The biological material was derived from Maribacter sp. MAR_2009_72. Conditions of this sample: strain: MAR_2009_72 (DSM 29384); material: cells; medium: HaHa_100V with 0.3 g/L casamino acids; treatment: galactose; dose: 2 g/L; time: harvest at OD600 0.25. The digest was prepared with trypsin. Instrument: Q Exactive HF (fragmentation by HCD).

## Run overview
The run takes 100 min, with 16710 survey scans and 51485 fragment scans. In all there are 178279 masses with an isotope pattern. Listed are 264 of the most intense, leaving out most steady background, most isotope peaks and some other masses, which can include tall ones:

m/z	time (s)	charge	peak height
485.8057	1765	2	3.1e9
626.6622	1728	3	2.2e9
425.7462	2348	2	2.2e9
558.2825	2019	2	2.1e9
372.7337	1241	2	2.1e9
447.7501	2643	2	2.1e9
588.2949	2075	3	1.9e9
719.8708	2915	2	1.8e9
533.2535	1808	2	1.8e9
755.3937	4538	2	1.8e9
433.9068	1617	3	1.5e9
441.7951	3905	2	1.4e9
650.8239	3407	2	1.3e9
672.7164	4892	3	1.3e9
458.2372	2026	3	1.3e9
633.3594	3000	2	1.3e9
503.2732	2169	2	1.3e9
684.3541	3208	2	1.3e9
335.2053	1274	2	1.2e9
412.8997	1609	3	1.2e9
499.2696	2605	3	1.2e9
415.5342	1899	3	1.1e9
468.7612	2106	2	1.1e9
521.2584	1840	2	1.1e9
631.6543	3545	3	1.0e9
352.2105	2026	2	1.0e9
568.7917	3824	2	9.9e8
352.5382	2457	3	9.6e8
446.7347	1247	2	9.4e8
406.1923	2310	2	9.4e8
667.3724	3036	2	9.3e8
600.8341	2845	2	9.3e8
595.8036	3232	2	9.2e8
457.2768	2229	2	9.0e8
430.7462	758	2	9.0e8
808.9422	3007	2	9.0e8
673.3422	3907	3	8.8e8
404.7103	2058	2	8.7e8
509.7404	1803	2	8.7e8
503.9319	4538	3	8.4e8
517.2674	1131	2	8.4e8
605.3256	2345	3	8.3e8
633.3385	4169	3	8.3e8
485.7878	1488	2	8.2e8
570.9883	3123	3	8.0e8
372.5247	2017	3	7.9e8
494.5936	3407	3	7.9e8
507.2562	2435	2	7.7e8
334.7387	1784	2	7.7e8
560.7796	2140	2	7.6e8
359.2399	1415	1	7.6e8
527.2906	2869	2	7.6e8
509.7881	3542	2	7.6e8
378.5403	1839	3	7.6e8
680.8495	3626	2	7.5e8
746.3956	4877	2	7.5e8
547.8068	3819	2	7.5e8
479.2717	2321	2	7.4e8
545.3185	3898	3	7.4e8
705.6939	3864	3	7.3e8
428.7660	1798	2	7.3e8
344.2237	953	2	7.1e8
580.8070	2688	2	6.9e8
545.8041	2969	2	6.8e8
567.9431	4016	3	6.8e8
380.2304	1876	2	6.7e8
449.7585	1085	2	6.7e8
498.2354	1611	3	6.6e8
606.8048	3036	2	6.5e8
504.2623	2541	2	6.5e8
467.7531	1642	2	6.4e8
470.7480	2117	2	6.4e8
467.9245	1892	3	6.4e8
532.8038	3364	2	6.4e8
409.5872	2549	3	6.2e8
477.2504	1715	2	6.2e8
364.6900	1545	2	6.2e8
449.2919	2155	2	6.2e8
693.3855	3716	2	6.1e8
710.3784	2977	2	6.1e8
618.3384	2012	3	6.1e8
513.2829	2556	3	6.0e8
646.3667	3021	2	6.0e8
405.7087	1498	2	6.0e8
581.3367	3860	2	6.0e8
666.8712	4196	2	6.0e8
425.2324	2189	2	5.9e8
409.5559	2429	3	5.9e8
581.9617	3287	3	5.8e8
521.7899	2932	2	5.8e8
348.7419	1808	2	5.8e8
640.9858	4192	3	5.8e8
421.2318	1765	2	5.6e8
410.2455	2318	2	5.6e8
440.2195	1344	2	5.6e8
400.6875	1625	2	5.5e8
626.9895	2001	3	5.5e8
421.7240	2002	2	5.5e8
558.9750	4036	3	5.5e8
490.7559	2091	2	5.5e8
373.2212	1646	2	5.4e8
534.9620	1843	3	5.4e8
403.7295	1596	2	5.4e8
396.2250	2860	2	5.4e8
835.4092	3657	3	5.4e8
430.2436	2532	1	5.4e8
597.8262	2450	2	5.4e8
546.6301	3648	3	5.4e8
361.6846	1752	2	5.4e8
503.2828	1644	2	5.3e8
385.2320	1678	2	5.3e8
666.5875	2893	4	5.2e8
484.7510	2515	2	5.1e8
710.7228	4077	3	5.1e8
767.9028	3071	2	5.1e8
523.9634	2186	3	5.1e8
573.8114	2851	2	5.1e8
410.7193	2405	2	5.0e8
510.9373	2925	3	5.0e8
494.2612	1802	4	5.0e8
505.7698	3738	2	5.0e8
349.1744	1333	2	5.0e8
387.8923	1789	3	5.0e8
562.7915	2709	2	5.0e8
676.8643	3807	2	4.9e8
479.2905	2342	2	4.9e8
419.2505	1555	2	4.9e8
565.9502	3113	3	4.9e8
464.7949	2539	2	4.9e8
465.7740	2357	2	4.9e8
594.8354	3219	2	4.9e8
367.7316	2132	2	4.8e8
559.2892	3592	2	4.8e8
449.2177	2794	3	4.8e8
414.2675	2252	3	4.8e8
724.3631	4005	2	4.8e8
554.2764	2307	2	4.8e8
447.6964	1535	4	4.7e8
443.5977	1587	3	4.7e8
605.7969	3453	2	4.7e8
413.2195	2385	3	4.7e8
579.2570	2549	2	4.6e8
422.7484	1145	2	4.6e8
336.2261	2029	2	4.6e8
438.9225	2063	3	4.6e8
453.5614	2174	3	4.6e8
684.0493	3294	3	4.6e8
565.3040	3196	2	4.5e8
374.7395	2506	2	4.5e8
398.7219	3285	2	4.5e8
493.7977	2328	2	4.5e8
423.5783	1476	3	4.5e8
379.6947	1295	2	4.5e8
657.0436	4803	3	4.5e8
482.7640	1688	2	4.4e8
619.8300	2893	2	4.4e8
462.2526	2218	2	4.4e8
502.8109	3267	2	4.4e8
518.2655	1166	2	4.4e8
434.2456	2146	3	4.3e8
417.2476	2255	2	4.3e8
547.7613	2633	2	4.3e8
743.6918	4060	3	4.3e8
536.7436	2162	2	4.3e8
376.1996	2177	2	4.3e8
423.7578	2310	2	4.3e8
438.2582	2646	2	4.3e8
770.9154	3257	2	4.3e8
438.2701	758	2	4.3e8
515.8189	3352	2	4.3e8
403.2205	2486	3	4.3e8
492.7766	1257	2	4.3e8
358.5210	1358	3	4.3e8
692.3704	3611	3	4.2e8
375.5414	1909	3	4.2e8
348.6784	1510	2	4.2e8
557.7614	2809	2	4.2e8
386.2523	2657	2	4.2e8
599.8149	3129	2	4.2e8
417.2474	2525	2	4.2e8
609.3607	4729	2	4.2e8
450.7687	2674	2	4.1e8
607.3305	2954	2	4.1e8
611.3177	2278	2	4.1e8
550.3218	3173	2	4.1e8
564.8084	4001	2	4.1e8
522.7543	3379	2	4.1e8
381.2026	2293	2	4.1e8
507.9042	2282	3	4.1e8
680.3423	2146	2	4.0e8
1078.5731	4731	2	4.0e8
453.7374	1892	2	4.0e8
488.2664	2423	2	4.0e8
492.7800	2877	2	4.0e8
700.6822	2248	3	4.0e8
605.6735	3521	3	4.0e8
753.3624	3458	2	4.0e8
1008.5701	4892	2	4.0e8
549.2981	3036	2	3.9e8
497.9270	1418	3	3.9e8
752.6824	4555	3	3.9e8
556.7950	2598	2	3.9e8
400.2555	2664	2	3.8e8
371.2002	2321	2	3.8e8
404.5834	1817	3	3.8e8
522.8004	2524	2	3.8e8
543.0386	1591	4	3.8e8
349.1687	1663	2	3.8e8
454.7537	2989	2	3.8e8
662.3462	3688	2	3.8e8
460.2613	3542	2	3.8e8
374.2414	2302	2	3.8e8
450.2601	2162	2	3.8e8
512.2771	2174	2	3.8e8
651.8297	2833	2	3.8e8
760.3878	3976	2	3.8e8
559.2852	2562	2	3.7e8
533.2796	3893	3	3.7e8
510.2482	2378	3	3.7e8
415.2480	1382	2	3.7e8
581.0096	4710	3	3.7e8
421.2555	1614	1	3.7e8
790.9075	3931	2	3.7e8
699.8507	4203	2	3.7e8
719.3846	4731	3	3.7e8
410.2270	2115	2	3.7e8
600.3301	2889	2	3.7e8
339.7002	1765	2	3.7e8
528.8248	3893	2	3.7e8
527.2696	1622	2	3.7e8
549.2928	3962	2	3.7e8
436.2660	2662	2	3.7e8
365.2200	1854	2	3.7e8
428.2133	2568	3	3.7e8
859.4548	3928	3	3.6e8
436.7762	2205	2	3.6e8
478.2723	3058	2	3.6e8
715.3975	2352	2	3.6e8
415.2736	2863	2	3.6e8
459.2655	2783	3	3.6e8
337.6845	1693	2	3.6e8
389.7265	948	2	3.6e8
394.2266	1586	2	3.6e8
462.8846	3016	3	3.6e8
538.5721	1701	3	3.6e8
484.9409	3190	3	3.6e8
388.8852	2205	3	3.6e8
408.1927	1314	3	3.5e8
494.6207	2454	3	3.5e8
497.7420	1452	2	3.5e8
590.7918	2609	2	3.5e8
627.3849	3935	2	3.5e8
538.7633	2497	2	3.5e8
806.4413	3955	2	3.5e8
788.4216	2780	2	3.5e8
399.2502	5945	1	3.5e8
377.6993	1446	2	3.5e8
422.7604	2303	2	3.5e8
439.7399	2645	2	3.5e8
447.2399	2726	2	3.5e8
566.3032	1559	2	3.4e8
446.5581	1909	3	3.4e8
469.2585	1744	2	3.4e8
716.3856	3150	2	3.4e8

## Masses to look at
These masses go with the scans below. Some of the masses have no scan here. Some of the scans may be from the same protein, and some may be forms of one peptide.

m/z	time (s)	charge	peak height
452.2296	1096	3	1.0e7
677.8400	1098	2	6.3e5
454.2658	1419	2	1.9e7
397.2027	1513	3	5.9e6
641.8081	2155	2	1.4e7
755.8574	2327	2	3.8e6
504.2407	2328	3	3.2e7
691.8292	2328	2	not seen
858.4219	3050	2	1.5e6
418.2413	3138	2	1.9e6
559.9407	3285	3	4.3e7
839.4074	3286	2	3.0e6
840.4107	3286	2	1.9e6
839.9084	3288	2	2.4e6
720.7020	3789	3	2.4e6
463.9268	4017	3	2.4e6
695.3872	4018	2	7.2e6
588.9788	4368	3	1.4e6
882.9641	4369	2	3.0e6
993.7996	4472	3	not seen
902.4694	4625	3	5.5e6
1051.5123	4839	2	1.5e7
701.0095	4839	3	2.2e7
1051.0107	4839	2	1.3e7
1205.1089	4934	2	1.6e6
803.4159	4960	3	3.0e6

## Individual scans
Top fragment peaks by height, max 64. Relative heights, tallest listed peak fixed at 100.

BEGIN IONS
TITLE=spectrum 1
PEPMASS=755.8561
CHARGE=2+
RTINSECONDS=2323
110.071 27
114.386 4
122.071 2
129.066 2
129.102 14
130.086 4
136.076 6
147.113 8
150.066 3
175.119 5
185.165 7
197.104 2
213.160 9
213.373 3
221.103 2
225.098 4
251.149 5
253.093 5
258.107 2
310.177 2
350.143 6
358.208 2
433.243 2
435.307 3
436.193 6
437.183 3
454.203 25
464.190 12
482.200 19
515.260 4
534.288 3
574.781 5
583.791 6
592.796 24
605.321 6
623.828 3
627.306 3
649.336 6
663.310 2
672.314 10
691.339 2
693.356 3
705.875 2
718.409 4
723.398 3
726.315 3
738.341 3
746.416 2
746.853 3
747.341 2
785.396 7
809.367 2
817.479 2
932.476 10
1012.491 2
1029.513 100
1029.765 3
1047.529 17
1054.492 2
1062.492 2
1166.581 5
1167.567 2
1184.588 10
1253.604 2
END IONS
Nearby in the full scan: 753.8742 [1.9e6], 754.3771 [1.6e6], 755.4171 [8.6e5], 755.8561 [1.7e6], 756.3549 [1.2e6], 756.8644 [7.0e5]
Rank 1: GAESHPFLGYNYR
ID confidence: 99%
Alternatives: none found
From: L-glutamine--2-deoxy-scyllo-inosose aminotransferase KanB (CJ263_00045, A0A223V1F8, Maribacter cobaltidurans)
Matched peaks:
175.119: y1
672.314: y5
785.396: y6
1029.513: y8
515.260: y8++
1166.581: y9
583.791: y9++
1253.604: y10
627.306: y10++
129.066: b2
258.107: b3
482.200: b5
726.315: b7
1012.491: y8-NH3
464.190: b5-H2O
454.203: a5
746.853: precursor-H2O++
747.341: precursor-NH3++
197.104: int. SH-CO
225.098: int. SH
110.071: immonium H
136.076: immonium Y

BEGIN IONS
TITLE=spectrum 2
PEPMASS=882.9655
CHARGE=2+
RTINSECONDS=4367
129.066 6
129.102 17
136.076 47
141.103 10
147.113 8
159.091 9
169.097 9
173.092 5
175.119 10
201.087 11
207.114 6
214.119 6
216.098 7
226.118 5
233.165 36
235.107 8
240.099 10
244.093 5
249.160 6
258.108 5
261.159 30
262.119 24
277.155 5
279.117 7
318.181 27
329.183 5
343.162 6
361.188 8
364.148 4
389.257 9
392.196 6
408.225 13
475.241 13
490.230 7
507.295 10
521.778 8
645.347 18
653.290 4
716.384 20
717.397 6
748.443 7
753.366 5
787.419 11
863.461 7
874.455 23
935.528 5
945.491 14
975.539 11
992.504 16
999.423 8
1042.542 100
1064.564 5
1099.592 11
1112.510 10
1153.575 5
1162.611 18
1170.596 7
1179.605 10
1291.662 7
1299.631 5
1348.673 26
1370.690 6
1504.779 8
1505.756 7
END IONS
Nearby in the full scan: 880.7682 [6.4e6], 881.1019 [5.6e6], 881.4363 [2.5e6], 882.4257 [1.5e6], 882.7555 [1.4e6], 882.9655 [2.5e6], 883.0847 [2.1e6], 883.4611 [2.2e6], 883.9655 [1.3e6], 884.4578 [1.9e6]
Rank 1: FIGVGEGIEDLQVFNK
ID confidence: 99%
Alternatives: none found
Matched peaks:
147.113: y1
408.225: y3
507.295: y4
748.443: y6
863.461: y7
992.504: y8
1162.611: y10
1291.662: y11
1348.673: y12
261.159: b2
318.181: b3
1504.779: b14
129.102: y1-H2O
233.165: a2
874.455: precursor-NH3++
214.119: int. GVG
244.093: int. GEG
343.162: int. GVGE
361.188: int. VFN

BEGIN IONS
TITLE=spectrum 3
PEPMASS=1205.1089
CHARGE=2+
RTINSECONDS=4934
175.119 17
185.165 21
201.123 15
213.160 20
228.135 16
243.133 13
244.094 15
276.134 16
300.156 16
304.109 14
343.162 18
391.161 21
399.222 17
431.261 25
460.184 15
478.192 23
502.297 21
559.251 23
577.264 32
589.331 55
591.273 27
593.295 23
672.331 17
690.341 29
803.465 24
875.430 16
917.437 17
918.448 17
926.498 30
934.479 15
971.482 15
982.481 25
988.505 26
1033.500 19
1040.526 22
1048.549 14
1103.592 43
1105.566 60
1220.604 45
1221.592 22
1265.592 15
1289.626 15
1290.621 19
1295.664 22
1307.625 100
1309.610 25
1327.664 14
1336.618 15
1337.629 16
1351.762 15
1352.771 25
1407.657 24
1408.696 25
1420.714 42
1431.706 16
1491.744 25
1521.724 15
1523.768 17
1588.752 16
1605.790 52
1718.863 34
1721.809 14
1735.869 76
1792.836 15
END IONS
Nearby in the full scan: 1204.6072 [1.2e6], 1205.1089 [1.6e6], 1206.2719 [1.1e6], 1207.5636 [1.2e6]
Rank 1: ISFQDVINAISN(+0.98)GNMTLSAGNLK picked at isotope +1
ID confidence: 90%
Alternatives: none found
Matched peaks:
431.261: y4
502.297: y5
589.331: y6
803.465: y8
1048.549: y10
1105.566: y11
1220.604: y12
1307.625: y13
1420.714: y14
1491.744: y15
1718.863: y17
201.123: b2
591.273: b5
690.341: b6
988.505: b9
1605.790: b15
1289.626: y13-H2O
1290.621: y13-NH3
672.331: b6-H2O
971.482: b9-NH3
1588.752: b15-NH3
185.165: int. VI-CO
213.160: int. VI
228.135: int. IN
244.094: int. QD
276.134: int. FQ
343.162: int. QDV
391.161: int. FQD
478.192: int. SFQD

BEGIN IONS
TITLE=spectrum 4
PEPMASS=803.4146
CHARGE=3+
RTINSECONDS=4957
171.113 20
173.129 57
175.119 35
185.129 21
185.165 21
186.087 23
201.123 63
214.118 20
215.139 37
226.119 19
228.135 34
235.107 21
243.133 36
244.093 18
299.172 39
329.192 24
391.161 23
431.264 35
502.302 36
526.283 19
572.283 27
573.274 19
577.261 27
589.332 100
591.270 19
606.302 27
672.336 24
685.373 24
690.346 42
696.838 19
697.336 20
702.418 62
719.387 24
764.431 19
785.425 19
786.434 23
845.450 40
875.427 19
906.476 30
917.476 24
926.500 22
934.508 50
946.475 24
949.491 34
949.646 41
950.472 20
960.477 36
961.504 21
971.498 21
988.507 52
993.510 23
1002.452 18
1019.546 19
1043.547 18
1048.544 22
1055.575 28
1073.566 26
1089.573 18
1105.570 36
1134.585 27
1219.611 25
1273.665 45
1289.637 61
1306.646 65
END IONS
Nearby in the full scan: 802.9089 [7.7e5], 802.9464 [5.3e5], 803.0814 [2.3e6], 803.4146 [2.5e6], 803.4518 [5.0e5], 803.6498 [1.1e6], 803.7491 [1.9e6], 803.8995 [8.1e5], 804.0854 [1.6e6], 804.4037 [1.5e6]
Rank 1: ISFQDVINAISNGNMTLSAGNLK picked at isotope +1
ID confidence: 99%
Alternatives: none found
Matched peaks:
431.264: y4
502.302: y5
589.332: y6
702.418: y7
934.508: y9
1048.544: y10
1105.570: y11
1219.611: y12
1306.646: y13
201.123: b2
591.270: b5
690.346: b6
917.476: b8
988.507: b9
786.434: y8-NH3
1289.637: y13-NH3
573.274: b5-H2O
672.336: b6-H2O
785.425: b7-H2O
971.498: b9-NH3
173.129: a2
185.129: int. AI
186.087: int. NA
215.139: int. TL
228.135: int. IN
235.107: int. SF
244.093: int. QD
299.172: int. INA
391.161: int. FQD

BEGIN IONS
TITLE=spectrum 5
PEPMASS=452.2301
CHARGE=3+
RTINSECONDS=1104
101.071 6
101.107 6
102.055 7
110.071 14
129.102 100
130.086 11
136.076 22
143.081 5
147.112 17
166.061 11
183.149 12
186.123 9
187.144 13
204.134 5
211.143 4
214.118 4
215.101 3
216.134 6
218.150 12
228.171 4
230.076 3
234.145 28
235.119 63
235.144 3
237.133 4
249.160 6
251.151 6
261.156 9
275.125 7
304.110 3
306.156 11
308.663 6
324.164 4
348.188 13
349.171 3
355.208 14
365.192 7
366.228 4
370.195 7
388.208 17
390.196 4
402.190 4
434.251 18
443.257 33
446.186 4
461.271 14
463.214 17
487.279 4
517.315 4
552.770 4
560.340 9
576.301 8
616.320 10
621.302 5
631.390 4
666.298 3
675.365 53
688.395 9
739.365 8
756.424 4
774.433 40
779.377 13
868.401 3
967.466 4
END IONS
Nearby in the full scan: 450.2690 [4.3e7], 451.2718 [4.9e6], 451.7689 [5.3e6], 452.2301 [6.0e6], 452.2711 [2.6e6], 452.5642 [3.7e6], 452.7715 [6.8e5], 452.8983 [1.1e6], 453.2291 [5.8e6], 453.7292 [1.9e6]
Rank 1: IHHVEYINDSK
ID confidence: 99%
Alternatives: none found
From: UDP-N-acetylmuramoylalanine--D-glutamate ligase (murD, A0A1H4JHA9, Maribacter dokdonensis)
Matched peaks:
147.112: y1
234.145: y2
349.171: y3
463.214: y4
576.301: y5
739.365: y6
868.401: y7
967.466: y8
552.770: y9++
621.302: y10++
251.151: b2
388.208: b3
487.279: b4
616.320: b5
308.663: b5++
779.377: b6
390.196: b6++
129.102: y1-H2O
130.086: y1-NH3
216.134: y2-H2O
446.186: y4-NH3
370.195: b3-H2O
101.107: immonium K
102.055: immonium E
110.071: immonium H
136.076: immonium Y

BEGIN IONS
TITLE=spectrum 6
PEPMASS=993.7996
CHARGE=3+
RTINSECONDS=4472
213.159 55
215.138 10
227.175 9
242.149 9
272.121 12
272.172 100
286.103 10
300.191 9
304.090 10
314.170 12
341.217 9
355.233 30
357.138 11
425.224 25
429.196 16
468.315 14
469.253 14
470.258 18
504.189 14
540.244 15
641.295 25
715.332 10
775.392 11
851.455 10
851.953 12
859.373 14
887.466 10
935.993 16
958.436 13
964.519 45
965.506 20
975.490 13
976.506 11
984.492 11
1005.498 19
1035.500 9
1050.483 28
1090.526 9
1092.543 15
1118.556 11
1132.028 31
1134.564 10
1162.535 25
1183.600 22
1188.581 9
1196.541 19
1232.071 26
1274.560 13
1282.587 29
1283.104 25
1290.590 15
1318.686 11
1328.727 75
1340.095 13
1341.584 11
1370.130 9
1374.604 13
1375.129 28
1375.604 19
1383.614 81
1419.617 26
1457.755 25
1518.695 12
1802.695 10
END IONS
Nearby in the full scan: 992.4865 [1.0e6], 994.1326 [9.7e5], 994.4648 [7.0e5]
Rank 1: unknown

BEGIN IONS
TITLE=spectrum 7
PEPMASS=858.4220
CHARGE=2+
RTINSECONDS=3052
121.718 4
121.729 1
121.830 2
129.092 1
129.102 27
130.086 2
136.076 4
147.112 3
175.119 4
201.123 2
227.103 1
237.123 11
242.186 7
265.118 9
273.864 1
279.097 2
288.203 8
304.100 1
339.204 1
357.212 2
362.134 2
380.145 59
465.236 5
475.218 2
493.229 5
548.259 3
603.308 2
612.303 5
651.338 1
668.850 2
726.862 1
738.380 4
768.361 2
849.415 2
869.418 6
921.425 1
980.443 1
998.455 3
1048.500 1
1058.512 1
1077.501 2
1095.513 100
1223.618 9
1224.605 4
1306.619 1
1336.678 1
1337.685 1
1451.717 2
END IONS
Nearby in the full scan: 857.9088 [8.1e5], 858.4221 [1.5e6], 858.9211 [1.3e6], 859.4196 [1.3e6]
Rank 1: TYDLKPEMSAYEIR
ID confidence: 99%
Alternatives: none found
Matched peaks:
175.119: y1
288.203: y2
738.380: y6
869.418: y7
998.455: y8
1095.513: y9
548.259: y9++
1223.618: y10
612.303: y10++
668.850: y11++
1451.717: y12
265.118: b2
380.145: b3
493.229: b4
980.443: y8-H2O
1077.501: y9-H2O
362.134: b3-H2O
475.218: b4-H2O
603.308: b5-H2O
237.123: a2
465.236: a4
849.415: precursor-H2O++
227.103: int. PE
242.186: int. LK
279.097: int. YD
357.212: int. DLK
136.076: immonium Y

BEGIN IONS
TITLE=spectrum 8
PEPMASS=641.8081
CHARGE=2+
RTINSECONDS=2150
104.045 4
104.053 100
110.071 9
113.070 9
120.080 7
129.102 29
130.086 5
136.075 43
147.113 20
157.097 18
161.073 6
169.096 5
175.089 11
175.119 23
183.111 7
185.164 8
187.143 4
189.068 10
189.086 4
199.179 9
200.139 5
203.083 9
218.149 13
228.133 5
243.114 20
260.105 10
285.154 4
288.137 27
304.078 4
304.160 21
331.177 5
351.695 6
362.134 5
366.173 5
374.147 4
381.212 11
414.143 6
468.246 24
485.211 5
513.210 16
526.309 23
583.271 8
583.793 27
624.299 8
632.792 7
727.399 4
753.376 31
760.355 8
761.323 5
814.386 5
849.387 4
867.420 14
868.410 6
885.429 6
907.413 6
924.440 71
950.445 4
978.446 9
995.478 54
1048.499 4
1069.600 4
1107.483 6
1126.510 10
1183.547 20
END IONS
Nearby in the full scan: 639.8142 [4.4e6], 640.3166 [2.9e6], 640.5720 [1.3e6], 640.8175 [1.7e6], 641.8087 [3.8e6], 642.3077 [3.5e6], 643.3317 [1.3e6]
Rank 1: VGMAGNIGDSYAK
ID confidence: 99%
Alternatives: none found
From: UDP-N-acetylmuramoylalanine--D-glutamate ligase (murD, A0A1H4JHA9, Maribacter dokdonensis)
Matched peaks:
147.113: y1
218.149: y2
381.212: y3
468.246: y4
583.271: y5
753.376: y7
867.420: y8
924.440: y9
995.478: y10
1126.510: y11
1183.547: y12
157.097: b2
288.137: b3
130.086: y1-NH3
200.139: y2-H2O
907.413: y9-NH3
978.446: y10-NH3
513.210: b6-NH3
129.102: a2
161.073: int. GM-CO
175.089: int. MA-CO
189.068: int. GM
203.083: int. MA
228.133: int. NI
260.105: int. GMA
285.154: int. GNI
374.147: int. MAGN
104.053: immonium M
136.075: immonium Y

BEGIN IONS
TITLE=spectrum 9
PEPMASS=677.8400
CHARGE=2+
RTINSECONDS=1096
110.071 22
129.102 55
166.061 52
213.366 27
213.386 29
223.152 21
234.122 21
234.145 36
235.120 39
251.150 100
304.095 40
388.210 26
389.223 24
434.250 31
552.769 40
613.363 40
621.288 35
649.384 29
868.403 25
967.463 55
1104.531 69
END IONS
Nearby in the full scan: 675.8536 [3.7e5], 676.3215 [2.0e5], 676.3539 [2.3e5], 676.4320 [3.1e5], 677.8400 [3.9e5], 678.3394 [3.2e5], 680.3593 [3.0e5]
The same neutral mass as scan 5, at another charge and at about the same time. Shared peaks include scan 5's b2, b3, y2, y7, y8 and y9++.
Rank 1: IHHVEYINDSK
ID confidence: 99%
Alternatives: none found
From: UDP-N-acetylmuramoylalanine--D-glutamate ligase (murD, A0A1H4JHA9, Maribacter dokdonensis)
Matched peaks:
234.145: y2
868.403: y7
967.463: y8
1104.531: y9
552.769: y9++
251.150: b2
388.210: b3
129.102: y1-H2O
223.152: a2
110.071: immonium H

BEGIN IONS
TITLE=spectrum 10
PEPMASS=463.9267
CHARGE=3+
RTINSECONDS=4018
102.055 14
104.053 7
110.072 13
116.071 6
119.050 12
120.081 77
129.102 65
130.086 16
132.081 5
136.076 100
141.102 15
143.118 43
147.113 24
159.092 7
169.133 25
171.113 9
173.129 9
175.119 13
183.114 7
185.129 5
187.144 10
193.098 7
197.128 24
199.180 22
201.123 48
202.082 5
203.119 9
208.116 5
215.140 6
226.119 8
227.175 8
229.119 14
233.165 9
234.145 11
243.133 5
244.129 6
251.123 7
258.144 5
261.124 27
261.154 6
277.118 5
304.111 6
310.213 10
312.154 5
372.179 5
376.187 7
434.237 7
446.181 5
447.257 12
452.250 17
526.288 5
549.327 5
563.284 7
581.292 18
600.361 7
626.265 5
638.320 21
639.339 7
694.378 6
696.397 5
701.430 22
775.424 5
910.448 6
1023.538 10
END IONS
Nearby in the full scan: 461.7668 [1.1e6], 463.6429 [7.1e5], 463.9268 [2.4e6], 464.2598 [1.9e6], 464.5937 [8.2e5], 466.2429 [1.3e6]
Rank 1: GIPVISEIEFASK
ID confidence: 99%
Alternatives: none found
From: a variant or close relative of UDP-N-acetylmuramoylalanine--D-glutamate ligase (murD, A0A1H4JHA9, Maribacter dokdonensis)
Matched peaks:
147.113: y1
234.145: y2
452.250: y4
581.292: y5
694.378: y6
910.448: y8
1023.538: y9
171.113: b2
696.397: b7
129.102: y1-H2O
130.086: y1-NH3
434.237: y4-H2O
563.284: y5-H2O
143.118: a2
310.213: int. IPV
372.179: int. EIE
526.288: int. PVISE
102.055: immonium E
120.081: immonium F

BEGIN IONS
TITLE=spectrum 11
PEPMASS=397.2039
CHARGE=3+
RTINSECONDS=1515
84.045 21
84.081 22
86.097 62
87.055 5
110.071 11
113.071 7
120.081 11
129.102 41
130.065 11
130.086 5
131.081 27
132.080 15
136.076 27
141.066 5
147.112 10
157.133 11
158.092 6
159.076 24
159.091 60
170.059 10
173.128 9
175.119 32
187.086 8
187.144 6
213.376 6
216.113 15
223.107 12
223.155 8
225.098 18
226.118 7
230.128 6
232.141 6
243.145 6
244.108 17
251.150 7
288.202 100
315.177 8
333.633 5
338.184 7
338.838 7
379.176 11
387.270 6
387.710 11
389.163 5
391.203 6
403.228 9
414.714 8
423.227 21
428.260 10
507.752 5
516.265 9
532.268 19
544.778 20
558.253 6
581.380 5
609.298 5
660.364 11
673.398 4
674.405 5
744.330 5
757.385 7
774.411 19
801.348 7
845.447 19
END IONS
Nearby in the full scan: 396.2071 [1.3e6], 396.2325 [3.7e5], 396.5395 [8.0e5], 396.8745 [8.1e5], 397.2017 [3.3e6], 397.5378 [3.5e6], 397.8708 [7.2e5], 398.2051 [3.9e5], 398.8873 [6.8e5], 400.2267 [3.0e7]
Rank 1: TGWANKEDLR
ID confidence: 99%
Alternatives: none found
Matched peaks:
175.119: y1
288.202: y2
403.228: y3
532.268: y4
660.364: y5
774.411: y6
387.710: y6++
845.447: y7
423.227: y7++
516.265: y8++
544.778: y9++
159.076: b2
158.092: y1-NH3
757.385: y6-NH3
414.714: y7-NH3++
507.752: y8-NH3++
141.066: b2-H2O
131.081: a2
391.203: precursor-H2O+++
216.113: int. GW-CO
243.145: int. NK
244.108: int. GW
84.045: immonium E-H2O
84.081: immonium K-NH3
86.097: immonium L/I
87.055: immonium N
159.091: immonium W

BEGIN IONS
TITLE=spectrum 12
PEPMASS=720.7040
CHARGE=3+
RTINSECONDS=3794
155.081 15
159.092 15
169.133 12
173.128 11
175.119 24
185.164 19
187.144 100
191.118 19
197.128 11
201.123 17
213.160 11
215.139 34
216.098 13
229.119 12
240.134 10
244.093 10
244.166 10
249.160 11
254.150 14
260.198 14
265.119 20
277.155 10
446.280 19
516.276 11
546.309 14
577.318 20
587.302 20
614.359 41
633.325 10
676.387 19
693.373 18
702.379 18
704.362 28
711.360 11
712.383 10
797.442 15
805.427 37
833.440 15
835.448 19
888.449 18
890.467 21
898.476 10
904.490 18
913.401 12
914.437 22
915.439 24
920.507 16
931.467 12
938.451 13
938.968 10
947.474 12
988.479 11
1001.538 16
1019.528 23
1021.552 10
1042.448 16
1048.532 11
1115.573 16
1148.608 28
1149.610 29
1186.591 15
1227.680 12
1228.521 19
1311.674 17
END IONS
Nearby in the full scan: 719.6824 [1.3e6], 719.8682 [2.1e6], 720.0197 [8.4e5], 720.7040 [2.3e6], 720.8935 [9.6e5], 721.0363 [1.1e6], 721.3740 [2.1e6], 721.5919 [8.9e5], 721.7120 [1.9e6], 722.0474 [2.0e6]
Rank 1: TIEKDPLTNEDVEVMWIK
ID confidence: 99%
Alternatives: none found
Matched peaks:
260.198: y2
446.280: y3
577.318: y4
676.387: y5
805.427: y6
904.490: y7
1019.528: y8
215.139: b2
587.302: b5
797.442: b7
898.476: b8
197.128: b2-H2O
187.144: a2
159.092: immonium W

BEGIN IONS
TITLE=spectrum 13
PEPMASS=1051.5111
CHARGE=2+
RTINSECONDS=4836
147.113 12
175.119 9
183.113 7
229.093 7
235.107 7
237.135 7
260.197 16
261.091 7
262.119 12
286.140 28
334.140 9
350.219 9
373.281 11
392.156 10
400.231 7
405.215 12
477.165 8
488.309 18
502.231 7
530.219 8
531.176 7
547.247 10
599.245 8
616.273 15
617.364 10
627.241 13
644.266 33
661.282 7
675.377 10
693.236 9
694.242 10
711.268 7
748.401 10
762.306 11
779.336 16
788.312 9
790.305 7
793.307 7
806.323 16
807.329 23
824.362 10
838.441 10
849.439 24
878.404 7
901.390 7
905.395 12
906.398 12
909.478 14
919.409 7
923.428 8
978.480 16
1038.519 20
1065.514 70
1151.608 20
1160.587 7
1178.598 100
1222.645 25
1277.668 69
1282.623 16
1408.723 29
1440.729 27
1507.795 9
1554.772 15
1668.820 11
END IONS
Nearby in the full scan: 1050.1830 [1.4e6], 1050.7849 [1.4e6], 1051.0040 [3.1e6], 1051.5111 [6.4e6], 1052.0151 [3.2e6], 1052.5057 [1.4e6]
Rank 1: IGDFNNYVLSETMEDILK picked at isotope +1
ID confidence: 99%
Alternatives: none found
Matched peaks:
147.113: y1
260.197: y2
373.281: y3
488.309: y4
849.439: y7
978.480: y8
1065.514: y9
1178.598: y10
1277.668: y11
1440.729: y12
1554.772: y13
1668.820: y14
286.140: b3
547.247: b5
824.362: b7
923.428: b8
1160.587: y10-H2O
644.266: b6-NH3
807.329: b7-NH3
906.398: b8-NH3
229.093: int. NN
261.091: int. ME
262.119: int. FN
392.156: int. NNY
477.165: int. TMED

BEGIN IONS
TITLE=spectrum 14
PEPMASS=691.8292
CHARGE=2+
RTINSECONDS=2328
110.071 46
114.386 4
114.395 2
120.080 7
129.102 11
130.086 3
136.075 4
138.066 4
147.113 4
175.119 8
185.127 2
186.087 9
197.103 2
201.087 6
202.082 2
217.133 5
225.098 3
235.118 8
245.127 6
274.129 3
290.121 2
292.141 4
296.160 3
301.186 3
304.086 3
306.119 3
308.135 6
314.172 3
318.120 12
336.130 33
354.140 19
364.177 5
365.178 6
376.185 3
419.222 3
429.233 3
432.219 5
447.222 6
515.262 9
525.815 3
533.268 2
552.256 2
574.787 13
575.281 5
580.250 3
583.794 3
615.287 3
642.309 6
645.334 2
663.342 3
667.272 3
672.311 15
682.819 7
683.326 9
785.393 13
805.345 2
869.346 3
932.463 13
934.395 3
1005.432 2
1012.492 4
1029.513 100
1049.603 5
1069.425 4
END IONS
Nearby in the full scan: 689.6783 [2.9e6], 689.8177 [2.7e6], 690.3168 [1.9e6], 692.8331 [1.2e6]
Relative to scan 1, this peptide measures about 128.05 Da lighter. Shared peaks include scan 1's y1, y5, y6, y8, y8++ and y9++. Shifted by that mass: scan 1's b5 to 354.140 (b3 here).
Rank 1: ESHPFLGYNYR
ID confidence: 99%
Alternatives: none found
From: L-glutamine--2-deoxy-scyllo-inosose aminotransferase KanB (CJ263_00045, A0A223V1F8, Maribacter cobaltidurans)
Matched peaks:
175.119: y1
615.287: y4
672.311: y5
785.393: y6
932.463: y7
1029.513: y8
515.262: y8++
583.794: y9++
354.140: b3
1012.492: y8-NH3
575.281: y9-NH3++
336.130: b3-H2O
580.250: b5-H2O
682.819: precursor-H2O++
197.103: int. SH-CO
217.133: int. PF-CO
225.098: int. SH
235.118: int. HP
245.127: int. PF
110.071: immonium H
120.080: immonium F
136.075: immonium Y
683.326: precursor-H2O++ isotope

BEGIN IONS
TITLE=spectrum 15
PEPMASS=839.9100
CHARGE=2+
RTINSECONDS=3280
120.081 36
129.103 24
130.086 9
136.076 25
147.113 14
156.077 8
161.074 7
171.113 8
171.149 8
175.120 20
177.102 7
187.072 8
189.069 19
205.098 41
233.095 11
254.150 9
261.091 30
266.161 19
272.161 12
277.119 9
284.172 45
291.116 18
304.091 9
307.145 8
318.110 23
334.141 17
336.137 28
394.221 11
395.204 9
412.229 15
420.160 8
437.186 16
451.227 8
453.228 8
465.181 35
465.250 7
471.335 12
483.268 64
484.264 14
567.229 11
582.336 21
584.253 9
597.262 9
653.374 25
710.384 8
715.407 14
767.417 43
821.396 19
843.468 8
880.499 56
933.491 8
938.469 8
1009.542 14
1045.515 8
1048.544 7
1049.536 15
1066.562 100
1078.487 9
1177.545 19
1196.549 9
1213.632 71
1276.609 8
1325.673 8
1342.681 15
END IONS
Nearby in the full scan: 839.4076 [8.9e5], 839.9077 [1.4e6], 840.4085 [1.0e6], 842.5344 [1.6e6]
Rank 1: FGMEFGELNAVAQHK picked at isotope +1
ID confidence: 99%
Alternatives: none found
Matched peaks:
147.113: y1
284.172: y2
412.229: y3
483.268: y4
582.336: y5
653.374: y6
767.417: y7
880.499: y8
1009.542: y9
1066.562: y10
1213.632: y11
1342.681: y12
205.098: b2
336.137: b3
465.181: b4
129.103: y1-H2O
130.086: y1-NH3
266.161: y2-H2O
394.221: y3-H2O
395.204: y3-NH3
1048.544: y10-H2O
1049.536: y10-NH3
1177.545: b11-H2O
177.102: a2
437.186: a4
161.074: int. GM-CO
171.113: int. AV
187.072: int. GE
189.069: int. GM
233.095: int. ME-CO
261.091: int. ME
277.119: int. EF
318.110: int. GME
334.141: int. EFG
120.081: immonium F

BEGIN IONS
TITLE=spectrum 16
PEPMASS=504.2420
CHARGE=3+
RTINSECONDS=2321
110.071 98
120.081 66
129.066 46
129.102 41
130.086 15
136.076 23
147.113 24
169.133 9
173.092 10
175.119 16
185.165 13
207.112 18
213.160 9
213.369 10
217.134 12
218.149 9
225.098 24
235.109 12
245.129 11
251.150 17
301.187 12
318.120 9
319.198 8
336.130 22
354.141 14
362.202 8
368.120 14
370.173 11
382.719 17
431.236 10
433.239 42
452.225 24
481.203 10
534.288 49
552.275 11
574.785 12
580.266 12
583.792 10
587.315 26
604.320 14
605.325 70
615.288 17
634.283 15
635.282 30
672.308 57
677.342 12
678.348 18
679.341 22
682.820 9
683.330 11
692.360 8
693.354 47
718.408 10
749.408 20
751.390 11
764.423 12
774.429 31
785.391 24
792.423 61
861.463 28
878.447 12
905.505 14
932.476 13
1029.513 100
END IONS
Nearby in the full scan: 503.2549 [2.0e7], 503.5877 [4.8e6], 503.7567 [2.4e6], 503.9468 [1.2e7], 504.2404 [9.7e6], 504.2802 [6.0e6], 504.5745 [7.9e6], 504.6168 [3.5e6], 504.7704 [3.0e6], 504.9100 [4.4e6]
Same neutral mass as scan 1, at another charge and at about the same time. Recurring here: that scan's b2, y1, y5, y6, y8 and y9++.
Rank 1: GAESHPFLGYNYR
ID confidence: 99%
Alternatives: none found
From: L-glutamine--2-deoxy-scyllo-inosose aminotransferase KanB (CJ263_00045, A0A223V1F8, Maribacter cobaltidurans)
Matched peaks:
175.119: y1
452.225: y3
615.288: y4
672.308: y5
785.391: y6
1029.513: y8
583.792: y9++
129.066: b2
682.820: y11-H2O++
336.130: int. ESH-H2O
354.141: int. ESH
110.071: immonium H
120.081: immonium F
136.076: immonium Y

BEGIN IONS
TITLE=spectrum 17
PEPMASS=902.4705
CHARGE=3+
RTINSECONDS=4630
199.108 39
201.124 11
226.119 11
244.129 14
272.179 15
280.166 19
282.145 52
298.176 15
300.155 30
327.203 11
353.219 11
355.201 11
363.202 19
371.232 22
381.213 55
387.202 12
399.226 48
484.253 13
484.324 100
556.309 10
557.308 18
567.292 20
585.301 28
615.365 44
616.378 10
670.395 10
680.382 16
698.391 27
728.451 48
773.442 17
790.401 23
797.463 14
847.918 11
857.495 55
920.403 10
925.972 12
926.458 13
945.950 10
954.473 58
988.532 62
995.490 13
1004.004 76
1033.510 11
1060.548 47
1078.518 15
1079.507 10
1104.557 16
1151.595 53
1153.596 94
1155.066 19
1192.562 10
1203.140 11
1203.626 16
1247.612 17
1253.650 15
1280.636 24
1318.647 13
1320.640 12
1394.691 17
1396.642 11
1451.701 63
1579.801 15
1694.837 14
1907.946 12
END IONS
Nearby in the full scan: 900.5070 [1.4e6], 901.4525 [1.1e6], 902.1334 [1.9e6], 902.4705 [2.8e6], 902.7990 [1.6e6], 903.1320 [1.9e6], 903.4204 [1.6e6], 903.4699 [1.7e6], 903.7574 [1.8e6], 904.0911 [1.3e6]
Rank 1: TPTVWIVGGVDKGNEYMELMPLVR picked at isotope +1
ID confidence: 99%
Alternatives: none found
From: UDP-N-acetylmuramoylalanine--D-glutamate ligase (murD, A0A1H4JHA9, Maribacter dokdonensis)
Matched peaks:
484.324: y4
615.365: y5
728.451: y6
857.495: y7
988.532: y8
1151.595: y9
1280.636: y10
1394.691: y11
1451.701: y12
1579.801: y13
790.401: y13++
1694.837: y14
847.918: y14++
925.972: y16++
1907.946: y17
954.473: y17++
1004.004: y18++
1060.548: y19++
1153.596: y20++
1203.140: y21++
1253.650: y22++
199.108: b2
300.155: b3
399.226: b4
585.301: b5
698.391: b6
797.463: b7
945.950: y17-NH3++
995.490: y18-NH3++
282.145: b3-H2O
381.213: b4-H2O
567.292: b5-H2O
680.382: b6-H2O
371.232: a4
557.308: a5
670.395: a6
201.124: int. TV
244.129: int. DK
280.166: int. PTV-H2O
298.176: int. PTV
327.203: int. IVGG
387.202: int. TVW
484.253: int. PTVW

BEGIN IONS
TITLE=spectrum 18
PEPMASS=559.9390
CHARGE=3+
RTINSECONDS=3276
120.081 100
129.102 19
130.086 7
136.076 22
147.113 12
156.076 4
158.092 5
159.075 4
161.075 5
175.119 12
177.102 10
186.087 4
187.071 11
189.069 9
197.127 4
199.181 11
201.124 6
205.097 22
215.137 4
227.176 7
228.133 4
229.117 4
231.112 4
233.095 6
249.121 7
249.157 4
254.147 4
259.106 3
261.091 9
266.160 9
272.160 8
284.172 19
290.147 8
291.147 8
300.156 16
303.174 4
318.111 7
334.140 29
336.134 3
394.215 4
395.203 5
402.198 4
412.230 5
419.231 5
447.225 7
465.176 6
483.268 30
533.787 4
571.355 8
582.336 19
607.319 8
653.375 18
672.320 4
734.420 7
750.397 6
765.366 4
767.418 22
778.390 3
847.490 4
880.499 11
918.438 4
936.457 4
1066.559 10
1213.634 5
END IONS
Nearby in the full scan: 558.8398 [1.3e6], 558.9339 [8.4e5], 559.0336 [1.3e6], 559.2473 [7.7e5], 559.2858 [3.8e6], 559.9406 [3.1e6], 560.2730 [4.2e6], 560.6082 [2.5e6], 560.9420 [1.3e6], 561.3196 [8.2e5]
Rank 1: FGMEFGELNAVAQHK
ID confidence: 99%
Alternatives: none found
Matched peaks:
147.113: y1
284.172: y2
412.230: y3
483.268: y4
582.336: y5
653.375: y6
767.418: y7
880.499: y8
1066.559: y10
533.787: y10++
1213.634: y11
607.319: y11++
205.097: b2
336.134: b3
465.176: b4
129.102: y1-H2O
130.086: y1-NH3
266.160: y2-H2O
395.203: y3-NH3
750.397: y7-NH3
177.102: a2
158.092: int. NA-CO
159.075: int. GE-CO
161.075: int. GM-CO
186.087: int. NA
187.071: int. GE
189.069: int. GM
228.133: int. LN
233.095: int. ME-CO
261.091: int. ME
300.156: int. GEL
318.111: int. GME
334.140: int. EFG
447.225: int. FGEL
120.081: immonium F

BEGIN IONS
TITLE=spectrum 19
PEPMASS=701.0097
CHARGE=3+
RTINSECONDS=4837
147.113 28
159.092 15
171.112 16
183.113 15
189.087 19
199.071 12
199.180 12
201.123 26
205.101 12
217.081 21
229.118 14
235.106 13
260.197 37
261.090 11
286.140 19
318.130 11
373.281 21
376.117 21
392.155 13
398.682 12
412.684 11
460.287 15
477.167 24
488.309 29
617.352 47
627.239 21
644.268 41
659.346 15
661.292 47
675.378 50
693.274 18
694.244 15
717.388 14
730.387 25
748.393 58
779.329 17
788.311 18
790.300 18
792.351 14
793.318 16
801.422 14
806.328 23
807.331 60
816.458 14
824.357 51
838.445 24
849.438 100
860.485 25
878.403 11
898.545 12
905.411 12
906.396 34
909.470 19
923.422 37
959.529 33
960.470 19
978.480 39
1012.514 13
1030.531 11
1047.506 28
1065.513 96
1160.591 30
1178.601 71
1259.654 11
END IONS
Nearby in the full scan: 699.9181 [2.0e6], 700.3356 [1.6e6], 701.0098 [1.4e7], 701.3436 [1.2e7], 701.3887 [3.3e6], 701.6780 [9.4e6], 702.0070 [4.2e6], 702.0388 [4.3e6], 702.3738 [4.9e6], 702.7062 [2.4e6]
Rank 1: IGDFNNYVLSETMEDILK
ID confidence: 99%
Alternatives: none found
Matched peaks:
147.113: y1
260.197: y2
373.281: y3
488.309: y4
617.352: y5
748.393: y6
849.438: y7
978.480: y8
1065.513: y9
1178.601: y10
171.112: b2
286.140: b3
661.292: b6
824.357: b7
923.422: b8
730.387: y6-H2O
960.470: y8-H2O
1047.506: y9-H2O
1160.591: y10-H2O
1259.654: y11-H2O
644.268: b6-NH3
807.331: b7-NH3
905.411: b8-H2O
906.396: b8-NH3
183.113: int. LS-H2O
189.087: int. SE-CO
199.071: int. SE-H2O
201.123: int. LS
217.081: int. SE
229.118: int. DI
261.090: int. ME
318.130: int. SET
376.117: int. MED
392.155: int. NNY
477.167: int. TMED
Apparently also in the isolation window: KVSFADLVVLAGTAAVENAAR (3+, m/z 701.39): y6 659.346, y8 801.422, b8 860.485, y11 1030.531

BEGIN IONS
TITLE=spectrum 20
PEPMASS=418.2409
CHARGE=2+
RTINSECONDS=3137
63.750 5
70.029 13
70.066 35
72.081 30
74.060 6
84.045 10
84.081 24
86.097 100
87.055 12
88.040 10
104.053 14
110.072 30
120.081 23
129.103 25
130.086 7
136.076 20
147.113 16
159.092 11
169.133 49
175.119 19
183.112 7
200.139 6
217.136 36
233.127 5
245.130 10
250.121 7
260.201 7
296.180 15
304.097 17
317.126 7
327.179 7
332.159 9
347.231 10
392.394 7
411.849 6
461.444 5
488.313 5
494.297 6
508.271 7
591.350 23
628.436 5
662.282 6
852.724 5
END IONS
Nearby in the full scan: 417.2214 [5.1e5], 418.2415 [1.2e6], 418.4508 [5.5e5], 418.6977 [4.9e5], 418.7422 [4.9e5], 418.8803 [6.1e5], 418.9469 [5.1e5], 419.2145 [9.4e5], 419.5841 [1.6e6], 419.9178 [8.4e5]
Rank 1: LMPFSLK
ID confidence: 98%
Alternatives: none found
From: UDP-N-acetylmuramoylalanine--D-glutamate ligase (murD, A0A1H4JHA9, Maribacter dokdonensis)
Matched peaks:
147.113: y1
260.201: y2
347.231: y3
494.297: y4
591.350: y5
296.180: y5++
245.130: b2
129.103: y1-H2O
130.086: y1-NH3
217.136: a2
332.159: int. PFS
70.066: immonium P
84.081: immonium K-NH3
86.097: immonium L/I
104.053: immonium M
120.081: immonium F

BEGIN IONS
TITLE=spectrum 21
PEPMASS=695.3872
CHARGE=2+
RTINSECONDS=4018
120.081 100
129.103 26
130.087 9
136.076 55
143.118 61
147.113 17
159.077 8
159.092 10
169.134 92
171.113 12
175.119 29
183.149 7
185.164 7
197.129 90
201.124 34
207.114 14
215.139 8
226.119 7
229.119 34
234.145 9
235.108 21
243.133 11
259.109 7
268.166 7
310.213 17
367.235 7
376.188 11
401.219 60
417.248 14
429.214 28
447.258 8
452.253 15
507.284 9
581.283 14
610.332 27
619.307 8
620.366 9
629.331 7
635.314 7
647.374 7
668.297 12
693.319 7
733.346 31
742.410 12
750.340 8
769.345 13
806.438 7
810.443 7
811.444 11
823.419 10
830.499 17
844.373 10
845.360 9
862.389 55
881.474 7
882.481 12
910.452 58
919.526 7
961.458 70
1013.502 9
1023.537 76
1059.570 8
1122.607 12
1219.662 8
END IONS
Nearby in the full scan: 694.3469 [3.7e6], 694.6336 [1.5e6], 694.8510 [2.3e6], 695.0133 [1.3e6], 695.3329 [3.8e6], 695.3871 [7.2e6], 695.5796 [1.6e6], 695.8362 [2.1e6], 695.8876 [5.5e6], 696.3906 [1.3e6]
The same neutral mass as scan 10, at another charge and at about the same time. Recurring here: scan 10's b2, y1, y2, y4, y8 and y9.
Rank 1: GIPVISEIEFASK
ID confidence: 99%
Alternatives: none found
From: a variant or close relative of UDP-N-acetylmuramoylalanine--D-glutamate ligase (murD, A0A1H4JHA9, Maribacter dokdonensis)
Matched peaks:
147.113: y1
234.145: y2
452.253: y4
823.419: y7
910.452: y8
1023.537: y9
1122.607: y10
1219.662: y11
610.332: y11++
171.113: b2
268.166: b3
367.235: b4
129.103: y1-H2O
130.087: y1-NH3
143.118: a2
310.213: int. IPV
120.081: immonium F
Apparently also in the isolation window: QGLGITTAIGIGGDPIIGTTTK (3+, m/z 695.39): y6 620.366, b8 742.410, y8 830.499, y11 1059.570

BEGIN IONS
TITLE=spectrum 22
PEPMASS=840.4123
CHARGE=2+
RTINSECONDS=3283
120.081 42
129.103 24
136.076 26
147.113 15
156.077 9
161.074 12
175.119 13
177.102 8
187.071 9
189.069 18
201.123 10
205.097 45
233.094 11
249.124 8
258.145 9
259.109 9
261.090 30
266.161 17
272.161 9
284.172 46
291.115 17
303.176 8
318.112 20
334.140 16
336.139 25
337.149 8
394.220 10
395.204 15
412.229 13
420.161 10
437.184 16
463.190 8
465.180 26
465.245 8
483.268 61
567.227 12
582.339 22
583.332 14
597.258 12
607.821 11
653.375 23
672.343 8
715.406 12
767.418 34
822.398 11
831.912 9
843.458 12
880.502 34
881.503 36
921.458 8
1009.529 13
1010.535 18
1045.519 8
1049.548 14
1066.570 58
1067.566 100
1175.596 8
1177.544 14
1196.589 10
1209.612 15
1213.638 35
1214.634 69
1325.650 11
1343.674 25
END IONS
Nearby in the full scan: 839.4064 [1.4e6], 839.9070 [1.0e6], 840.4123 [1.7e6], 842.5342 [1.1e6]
Rank 1: FGMEFGELNAVAQHK picked at isotope +2
ID confidence: 99%
Alternatives: none found
Matched peaks:
147.113: y1
284.172: y2
412.229: y3
483.268: y4
582.339: y5
653.375: y6
767.418: y7
880.502: y8
1009.529: y9
1066.570: y10
1213.638: y11
205.097: b2
336.139: b3
465.180: b4
129.103: y1-H2O
266.161: y2-H2O
394.220: y3-H2O
395.204: y3-NH3
1049.548: y10-NH3
1196.589: y11-NH3
1325.650: y12-NH3
1177.544: b11-H2O
177.102: a2
437.184: a4
161.074: int. GM-CO
187.071: int. GE
189.069: int. GM
233.094: int. ME-CO
261.090: int. ME
318.112: int. GME
334.140: int. EFG
120.081: immonium F
881.503: y8 isotope
1010.535: y9 isotope
1067.566: y10 isotope
1214.634: y11 isotope

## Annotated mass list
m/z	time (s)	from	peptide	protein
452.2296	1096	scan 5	IHHVEYINDSK	murD
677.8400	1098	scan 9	IHHVEYINDSK	murD
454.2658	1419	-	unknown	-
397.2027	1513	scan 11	TGWANKEDLR	-
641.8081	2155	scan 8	VGMAGNIGDSYAK	murD
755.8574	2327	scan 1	GAESHPFLGYNYR	L-glutamine--2-deoxy-scyllo-inosose aminotransferase KanB (A0A223V1F8)
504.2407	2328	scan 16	GAESHPFLGYNYR	L-glutamine--2-deoxy-scyllo-inosose aminotransferase KanB (A0A223V1F8)
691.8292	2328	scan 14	ESHPFLGYNYR	L-glutamine--2-deoxy-scyllo-inosose aminotransferase KanB (A0A223V1F8)
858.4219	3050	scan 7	TYDLKPEMSAYEIR	-
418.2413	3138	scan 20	LMPFSLK	murD
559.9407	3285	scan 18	FGMEFGELNAVAQHK	-
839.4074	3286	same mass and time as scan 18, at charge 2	FGMEFGELNAVAQHK	-
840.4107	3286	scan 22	FGMEFGELNAVAQHK picked at isotope +2	-
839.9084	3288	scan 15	FGMEFGELNAVAQHK picked at isotope +1	-
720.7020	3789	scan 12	TIEKDPLTNEDVEVMWIK	-
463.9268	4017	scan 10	GIPVISEIEFASK	a variant or close relative of murD
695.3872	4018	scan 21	GIPVISEIEFASK	a variant or close relative of murD
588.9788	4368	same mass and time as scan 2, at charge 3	FIGVGEGIEDLQVFNK	-
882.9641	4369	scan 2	FIGVGEGIEDLQVFNK	-
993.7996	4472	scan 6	unknown	-
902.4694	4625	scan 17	TPTVWIVGGVDKGNEYMELMPLVR picked at isotope +1	murD
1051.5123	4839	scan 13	IGDFNNYVLSETMEDILK picked at isotope +1	-
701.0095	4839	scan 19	IGDFNNYVLSETMEDILK	-
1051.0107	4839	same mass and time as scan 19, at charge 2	IGDFNNYVLSETMEDILK	-
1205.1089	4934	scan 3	ISFQDVINAISN(+0.98)GNMTLSAGNLK picked at isotope +1	-
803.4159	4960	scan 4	ISFQDVINAISNGNMTLSAGNLK picked at isotope +1	-

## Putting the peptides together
- Scans 1, 14 and 16: 2 peptides of L-glutamine--2-deoxy-scyllo-inosose aminotransferase KanB (CJ263_00045, A0A223V1F8, Maribacter cobaltidurans). These scans cover residues 223-235 of its 399 residues.
- Scans 5, 8, 9, 10, 17, 20 and 21: 5 peptides of UDP-N-acetylmuramoylalanine--D-glutamate ligase (murD, A0A1H4JHA9, Maribacter dokdonensis) or of its close relatives.